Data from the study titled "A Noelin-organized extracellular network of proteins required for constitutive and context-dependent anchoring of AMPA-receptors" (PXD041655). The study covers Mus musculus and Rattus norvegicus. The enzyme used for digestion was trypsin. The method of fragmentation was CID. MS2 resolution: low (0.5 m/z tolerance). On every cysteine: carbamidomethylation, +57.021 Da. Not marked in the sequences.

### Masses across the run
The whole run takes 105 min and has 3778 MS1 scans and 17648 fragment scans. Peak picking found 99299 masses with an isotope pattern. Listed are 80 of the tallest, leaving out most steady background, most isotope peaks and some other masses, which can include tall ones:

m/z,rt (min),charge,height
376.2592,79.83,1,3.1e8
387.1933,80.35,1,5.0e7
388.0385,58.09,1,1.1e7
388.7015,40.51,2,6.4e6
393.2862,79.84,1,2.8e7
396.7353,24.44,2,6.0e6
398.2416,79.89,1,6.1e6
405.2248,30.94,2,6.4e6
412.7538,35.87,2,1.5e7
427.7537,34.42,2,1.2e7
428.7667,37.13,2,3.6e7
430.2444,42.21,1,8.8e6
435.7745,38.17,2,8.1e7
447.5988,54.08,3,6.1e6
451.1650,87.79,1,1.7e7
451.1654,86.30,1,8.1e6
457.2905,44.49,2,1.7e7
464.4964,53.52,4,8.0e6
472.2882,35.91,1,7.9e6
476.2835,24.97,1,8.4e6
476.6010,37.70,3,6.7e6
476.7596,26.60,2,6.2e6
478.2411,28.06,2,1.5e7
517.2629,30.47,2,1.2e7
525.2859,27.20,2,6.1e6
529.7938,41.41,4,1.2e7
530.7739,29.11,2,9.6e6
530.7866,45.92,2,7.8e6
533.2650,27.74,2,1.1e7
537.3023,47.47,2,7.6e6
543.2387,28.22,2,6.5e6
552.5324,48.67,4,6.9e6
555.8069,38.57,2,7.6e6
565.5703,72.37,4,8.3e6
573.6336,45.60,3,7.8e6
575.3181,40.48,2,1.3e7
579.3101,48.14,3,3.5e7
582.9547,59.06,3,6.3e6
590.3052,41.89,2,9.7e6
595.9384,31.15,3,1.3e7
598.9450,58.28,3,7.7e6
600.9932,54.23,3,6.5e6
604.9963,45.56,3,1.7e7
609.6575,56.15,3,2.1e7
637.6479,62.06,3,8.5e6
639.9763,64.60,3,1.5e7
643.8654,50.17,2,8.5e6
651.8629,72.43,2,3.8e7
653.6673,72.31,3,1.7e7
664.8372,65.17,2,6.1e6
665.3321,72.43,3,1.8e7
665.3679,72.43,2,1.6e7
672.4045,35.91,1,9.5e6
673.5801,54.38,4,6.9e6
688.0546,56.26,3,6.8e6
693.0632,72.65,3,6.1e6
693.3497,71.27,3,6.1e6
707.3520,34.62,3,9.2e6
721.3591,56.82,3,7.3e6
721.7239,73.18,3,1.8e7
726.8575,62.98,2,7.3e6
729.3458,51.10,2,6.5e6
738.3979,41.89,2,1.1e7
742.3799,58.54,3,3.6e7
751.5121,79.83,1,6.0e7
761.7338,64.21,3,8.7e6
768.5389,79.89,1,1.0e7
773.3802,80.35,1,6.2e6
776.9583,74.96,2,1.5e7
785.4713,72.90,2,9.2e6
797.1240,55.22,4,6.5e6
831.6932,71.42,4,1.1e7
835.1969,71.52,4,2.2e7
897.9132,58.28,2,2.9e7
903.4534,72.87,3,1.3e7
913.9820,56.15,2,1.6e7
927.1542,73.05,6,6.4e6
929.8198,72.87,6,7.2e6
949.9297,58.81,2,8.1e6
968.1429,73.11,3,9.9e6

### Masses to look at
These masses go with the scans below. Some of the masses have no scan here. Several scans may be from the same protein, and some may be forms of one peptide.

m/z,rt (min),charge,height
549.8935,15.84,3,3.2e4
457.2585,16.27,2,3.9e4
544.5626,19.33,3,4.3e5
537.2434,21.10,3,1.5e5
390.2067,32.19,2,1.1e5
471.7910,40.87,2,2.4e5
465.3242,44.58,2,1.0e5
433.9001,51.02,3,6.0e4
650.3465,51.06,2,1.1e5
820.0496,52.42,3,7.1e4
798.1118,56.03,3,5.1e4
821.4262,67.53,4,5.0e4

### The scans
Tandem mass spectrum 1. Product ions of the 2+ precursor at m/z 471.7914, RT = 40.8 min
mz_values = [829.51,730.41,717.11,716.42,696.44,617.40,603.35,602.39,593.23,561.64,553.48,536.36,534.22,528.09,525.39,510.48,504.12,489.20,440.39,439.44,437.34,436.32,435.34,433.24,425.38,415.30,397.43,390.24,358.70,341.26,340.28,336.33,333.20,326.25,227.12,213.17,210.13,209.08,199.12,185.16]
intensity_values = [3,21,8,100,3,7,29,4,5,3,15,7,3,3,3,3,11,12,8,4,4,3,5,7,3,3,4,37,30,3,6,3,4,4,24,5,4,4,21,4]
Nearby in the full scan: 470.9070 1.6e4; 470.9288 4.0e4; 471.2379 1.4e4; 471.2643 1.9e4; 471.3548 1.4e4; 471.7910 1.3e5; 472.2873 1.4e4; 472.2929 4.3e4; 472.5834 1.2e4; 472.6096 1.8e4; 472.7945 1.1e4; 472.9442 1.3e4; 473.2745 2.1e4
Hits: {"IIINVGGTR": 0.99}
Marked peaks: [(716.42, "y7"), (390.24, "y4"), (358.70, "y7++"), (603.35, "y6"), (227.12, "b2"), (199.12, "a2"), (553.48, "b5"), (489.20, "y5"), (536.36, "b5-NH3"), (340.28, "b3"), (437.34, "b4-NH3"), (333.20, "y3"), (829.51, "y8"), (525.39, "a5"), (415.30, "y8++")]

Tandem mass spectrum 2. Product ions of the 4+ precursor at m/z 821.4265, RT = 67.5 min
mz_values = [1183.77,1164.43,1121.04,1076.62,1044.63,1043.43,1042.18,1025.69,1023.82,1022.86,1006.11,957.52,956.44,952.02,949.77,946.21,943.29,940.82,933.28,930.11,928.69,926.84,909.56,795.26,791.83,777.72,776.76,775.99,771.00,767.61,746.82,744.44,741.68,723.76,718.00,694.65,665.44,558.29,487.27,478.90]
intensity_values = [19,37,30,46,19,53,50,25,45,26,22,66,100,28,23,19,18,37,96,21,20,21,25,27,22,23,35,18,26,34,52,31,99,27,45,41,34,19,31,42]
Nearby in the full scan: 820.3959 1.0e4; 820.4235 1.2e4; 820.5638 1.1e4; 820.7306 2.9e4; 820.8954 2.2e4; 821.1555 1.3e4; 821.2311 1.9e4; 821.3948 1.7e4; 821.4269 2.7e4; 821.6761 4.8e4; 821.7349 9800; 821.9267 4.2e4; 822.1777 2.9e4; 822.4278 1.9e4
Hits: {"TPPTLLSTLQYPRPSSGTLASASPDWAGPGTR": 0.60}
Marked peaks: [(956.44, "y9"), (957.52, "y9 isotope"), (1043.43, "y10"), (478.90, "y9++"), (1164.43, "b23++"), (744.44, "y7"), (487.27, "y5"), (1121.04, "b22++"), (949.77, "b18++"), (1006.11, "b19++"), (1044.63, "y10 isotope"), (558.29, "y6")]

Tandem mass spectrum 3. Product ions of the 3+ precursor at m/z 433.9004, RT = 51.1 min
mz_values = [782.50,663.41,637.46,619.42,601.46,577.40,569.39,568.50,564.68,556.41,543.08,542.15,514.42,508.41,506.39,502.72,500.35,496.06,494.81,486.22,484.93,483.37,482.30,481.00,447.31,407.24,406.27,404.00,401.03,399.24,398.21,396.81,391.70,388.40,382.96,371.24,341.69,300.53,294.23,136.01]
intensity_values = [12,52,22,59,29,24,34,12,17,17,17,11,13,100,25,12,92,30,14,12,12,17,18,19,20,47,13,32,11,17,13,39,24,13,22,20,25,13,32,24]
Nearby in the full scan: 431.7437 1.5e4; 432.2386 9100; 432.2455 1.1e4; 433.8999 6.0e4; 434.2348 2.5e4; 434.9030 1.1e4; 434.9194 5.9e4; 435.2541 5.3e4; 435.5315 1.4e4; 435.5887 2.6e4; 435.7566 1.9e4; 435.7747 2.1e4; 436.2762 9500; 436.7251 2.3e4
Hits: {"KLEEYETLFK": 0.99}
Marked peaks: [(508.41, "y4"), (500.35, "b4"), (663.41, "b5"), (407.24, "y3"), (396.81, "b6++"), (294.23, "y2"), (136.01, "imm Y"), (577.40, "b9++ or y9-H2O++"), (637.46, "y5"), (447.31, "b7++"), (371.24, "b3"), (482.30, "b4-H2O"), (494.81, "b8-H2O++"), (782.50, "y6-H2O"), (568.50, "b9-H2O++"), (401.03, "y6++")]

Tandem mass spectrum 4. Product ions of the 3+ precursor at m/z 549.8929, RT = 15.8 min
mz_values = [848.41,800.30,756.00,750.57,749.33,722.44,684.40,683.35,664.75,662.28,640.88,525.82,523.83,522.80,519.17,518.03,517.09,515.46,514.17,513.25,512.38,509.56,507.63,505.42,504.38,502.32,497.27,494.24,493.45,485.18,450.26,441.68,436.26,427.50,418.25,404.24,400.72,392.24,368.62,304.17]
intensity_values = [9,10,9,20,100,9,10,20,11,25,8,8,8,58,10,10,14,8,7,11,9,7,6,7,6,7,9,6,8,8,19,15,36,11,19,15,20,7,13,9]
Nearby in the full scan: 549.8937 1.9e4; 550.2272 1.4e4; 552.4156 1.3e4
Hits: {"M(+15.99)GDTHQNVSDNEER": 0.99}
Marked peaks: [(749.33, "y6"), (662.28, "y5"), (400.72, "b7++"), (450.26, "b8++"), (664.75, "y11++"), (800.30, "b7"), (722.44, "y12++"), (304.17, "y2"), (848.41, "y7")]

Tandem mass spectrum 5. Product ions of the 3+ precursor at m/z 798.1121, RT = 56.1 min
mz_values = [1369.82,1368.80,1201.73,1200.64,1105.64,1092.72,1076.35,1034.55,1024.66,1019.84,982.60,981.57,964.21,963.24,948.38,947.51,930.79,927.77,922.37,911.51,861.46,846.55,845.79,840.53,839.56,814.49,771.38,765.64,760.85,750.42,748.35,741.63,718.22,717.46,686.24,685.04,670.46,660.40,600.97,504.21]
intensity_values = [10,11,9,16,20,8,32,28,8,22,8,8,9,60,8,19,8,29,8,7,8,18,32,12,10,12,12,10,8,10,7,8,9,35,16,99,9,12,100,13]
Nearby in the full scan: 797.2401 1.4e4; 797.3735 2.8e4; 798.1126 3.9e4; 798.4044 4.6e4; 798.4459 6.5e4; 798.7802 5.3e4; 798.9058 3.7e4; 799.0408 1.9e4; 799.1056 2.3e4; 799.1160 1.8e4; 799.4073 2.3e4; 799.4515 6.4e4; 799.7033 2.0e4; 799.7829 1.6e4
Hits: {"IQLIAM(+15.99)QPIPAPPAQHPVLADR": 0.99}
Marked peaks: [(600.97, "y11++"), (685.04, "y13++"), (963.24, "y18++"), (1076.35, "y20++"), (927.77, "y17++"), (1019.84, "y19++"), (1200.64, "y11"), (814.49, "b7"), (1368.80, "y13"), (1369.82, "y13 isotope"), (670.46, "y6"), (1201.73, "y11 isotope"), (741.63, "y14++"), (1024.66, "b9"), (911.51, "b8")]

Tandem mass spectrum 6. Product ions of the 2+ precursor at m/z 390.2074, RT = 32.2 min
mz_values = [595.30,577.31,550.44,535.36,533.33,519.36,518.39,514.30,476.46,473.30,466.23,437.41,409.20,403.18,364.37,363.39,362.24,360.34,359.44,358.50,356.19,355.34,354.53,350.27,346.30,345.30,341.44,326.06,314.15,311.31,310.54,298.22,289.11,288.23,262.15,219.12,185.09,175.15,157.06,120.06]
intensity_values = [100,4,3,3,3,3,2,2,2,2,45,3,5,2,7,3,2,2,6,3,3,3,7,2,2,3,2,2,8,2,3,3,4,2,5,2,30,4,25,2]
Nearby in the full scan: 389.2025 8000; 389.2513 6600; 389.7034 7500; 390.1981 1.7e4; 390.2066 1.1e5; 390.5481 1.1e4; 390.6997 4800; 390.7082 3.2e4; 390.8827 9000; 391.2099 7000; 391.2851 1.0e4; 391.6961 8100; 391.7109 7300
Hits: {"AIEGFSR": 0.99}
Marked peaks: [(595.30, "y5"), (466.23, "y4"), (185.09, "b2"), (157.06, "y1-H2O or a2"), (314.15, "b3"), (409.20, "y3"), (262.15, "y2"), (175.15, "y1"), (518.39, "b5"), (120.06, "imm F")]

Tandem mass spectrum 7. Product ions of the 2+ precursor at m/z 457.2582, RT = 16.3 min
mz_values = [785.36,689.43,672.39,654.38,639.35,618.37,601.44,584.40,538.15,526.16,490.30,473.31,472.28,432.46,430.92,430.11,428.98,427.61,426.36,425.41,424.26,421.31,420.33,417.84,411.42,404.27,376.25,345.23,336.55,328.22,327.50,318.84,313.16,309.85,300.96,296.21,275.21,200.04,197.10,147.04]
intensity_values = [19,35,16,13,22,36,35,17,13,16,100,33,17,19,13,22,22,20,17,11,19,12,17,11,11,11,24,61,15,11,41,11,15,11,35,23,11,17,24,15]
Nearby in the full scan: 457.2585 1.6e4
Hits: {"(-17.03)-QIAQNTKK": 0.99}
Marked peaks: [(490.30, "y4"), (345.23, "y6++"), (618.37, "y5"), (689.43, "y6"), (473.31, "y4-NH3"), (197.10, "a2"), (376.25, "y3"), (296.21, "b3"), (639.35, "b6"), (424.26, "b4"), (472.28, "y4-H2O"), (672.39, "y6-NH3"), (147.04, "y1"), (538.15, "b5"), (309.85, "y5++"), (275.21, "y2")]

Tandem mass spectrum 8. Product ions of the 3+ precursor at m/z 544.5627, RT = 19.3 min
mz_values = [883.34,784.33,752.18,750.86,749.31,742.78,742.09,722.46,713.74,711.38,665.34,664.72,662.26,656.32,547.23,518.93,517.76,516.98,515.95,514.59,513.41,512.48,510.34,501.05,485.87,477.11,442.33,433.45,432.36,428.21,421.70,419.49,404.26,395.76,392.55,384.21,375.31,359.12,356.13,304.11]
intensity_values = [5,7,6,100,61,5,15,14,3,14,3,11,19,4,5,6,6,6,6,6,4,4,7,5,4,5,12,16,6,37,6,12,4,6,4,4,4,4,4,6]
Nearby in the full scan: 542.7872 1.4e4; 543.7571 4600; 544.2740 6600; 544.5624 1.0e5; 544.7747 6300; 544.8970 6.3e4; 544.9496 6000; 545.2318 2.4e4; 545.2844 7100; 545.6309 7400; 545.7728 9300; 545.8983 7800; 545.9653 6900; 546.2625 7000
Compared with scan 4, the neutral mass is about 15.99 Da lighter. Recurring here: that scan's y5, y6 and y12++. Moved by the same mass, divided by the ion's charge: scan 4's b7 to 784.33, b8++ to 442.33.
Hits: {"MGDTHQNVSDNEER": 0.99}
Marked peaks: [(750.86, "y13++"), (749.31, "y6"), (662.26, "y5"), (742.09, "y13-H2O++"), (722.46, "y12++"), (442.33, "b8++"), (664.72, "b12++ or y11++"), (784.33, "b7"), (547.23, "y4"), (883.34, "b8"), (485.87, "b9++")]

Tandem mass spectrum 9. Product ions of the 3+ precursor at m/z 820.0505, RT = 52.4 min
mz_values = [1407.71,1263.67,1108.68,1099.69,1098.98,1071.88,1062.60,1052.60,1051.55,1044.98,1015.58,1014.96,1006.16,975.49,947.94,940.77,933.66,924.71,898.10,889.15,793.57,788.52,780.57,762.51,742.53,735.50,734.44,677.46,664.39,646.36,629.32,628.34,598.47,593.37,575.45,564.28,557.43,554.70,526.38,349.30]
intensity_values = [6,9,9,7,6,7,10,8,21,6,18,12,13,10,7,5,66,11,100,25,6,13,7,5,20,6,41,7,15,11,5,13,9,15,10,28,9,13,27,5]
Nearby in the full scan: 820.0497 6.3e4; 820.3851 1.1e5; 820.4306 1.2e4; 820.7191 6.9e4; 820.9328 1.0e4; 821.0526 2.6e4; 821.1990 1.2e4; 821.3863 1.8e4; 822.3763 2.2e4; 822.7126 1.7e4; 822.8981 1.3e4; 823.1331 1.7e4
Hits: {"STGALYAPDVCGASGPGYGISQSSR": 0.99}
Marked peaks: [(898.10, "y18++"), (933.66, "y19++"), (734.44, "y7"), (564.28, "y5"), (526.38, "y10++"), (889.15, "y18-H2O++"), (1051.55, "y10"), (742.53, "y15++"), (664.39, "b7"), (593.37, "b6"), (1006.16, "y20-H2O++"), (1014.96, "y20++"), (646.36, "b7-H2O"), (924.71, "y19-H2O++"), (975.49, "b10"), (1062.60, "y21-H2O++"), (1108.68, "y11"), (1263.67, "b13"), (598.47, "y12++"), (1052.60, "y10 isotope"), (947.94, "b20++"), (1071.88, "y21++"), (677.46, "y6"), (735.50, "y7 isotope"), (1098.98, "b23++"), (1407.71, "b15"), (349.30, "y3")]

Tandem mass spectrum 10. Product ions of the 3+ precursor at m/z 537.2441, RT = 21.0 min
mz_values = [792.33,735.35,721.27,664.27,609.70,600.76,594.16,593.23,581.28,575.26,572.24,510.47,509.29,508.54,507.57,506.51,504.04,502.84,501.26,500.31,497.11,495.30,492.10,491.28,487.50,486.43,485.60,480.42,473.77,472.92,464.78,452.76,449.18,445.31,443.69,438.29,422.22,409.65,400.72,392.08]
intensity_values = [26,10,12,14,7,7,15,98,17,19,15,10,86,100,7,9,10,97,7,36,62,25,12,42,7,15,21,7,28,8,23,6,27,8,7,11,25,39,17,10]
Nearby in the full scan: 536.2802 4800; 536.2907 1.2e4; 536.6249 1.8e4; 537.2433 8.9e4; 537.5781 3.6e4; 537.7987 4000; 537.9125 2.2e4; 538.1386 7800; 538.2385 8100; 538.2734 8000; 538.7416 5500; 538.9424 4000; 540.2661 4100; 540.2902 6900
Hits: {"LGPHEGGSGPGAGSGGCR": 0.90}
Marked peaks: [(593.23, "y6"), (409.65, "y9++"), (473.77, "b11++"), (449.18, "y4"), (792.33, "b9"), (464.78, "b11-H2O++"), (575.26, "y6-H2O"), (581.28, "b14++"), (594.16, "y6 isotope"), (572.24, "b14-H2O++"), (664.27, "y7"), (721.27, "y8"), (438.29, "y10++"), (392.08, "y3"), (735.35, "b8"), (445.31, "b10++"), (600.76, "b15-H2O++"), (609.70, "b15++")]

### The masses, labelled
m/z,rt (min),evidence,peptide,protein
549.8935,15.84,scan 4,M(+15.99)GDTHQNVSDNEER,a variant or close relative of Trim21
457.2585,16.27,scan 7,(-17.03)-QIAQNTKK,Trim21
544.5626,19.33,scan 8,MGDTHQNVSDNEER,a variant or close relative of Trim21
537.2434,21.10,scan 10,LGPHEGGSGPGAGSGGCR,Kcnc4
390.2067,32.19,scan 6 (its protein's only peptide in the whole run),AIEGFSR,Sbsn (rests on one peptide)
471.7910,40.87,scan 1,IIINVGGTR,Kcnc4
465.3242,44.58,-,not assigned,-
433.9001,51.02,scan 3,KLEEYETLFK,Dab2ip
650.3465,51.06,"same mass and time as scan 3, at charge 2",KLEEYETLFK,Dab2ip
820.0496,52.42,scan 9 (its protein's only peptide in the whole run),STGALYAPDVCGASGPGYGISQSSR,Clasp2 (rests on one peptide)
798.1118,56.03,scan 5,IQLIAM(+15.99)QPIPAPPAQHPVLADR,Kiaa1549
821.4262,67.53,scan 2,TPPTLLSTLQYPRPSSGTLASASPDWAGPGTR (uncertain),"Dab2ip, if the peptide is right"

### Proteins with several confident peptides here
- Scans 1 and 10: 2 peptides of Voltage-gated potassium channel KCNC4 (Kcnc4, Q8R1C0). These scans cover residues 38-46 and 193-210 of its 628 residues.
- Scans 4, 7 and 8: 2 peptides of E3 ubiquitin-protein ligase TRIM21 (Trim21, Q62191) or of its close relatives.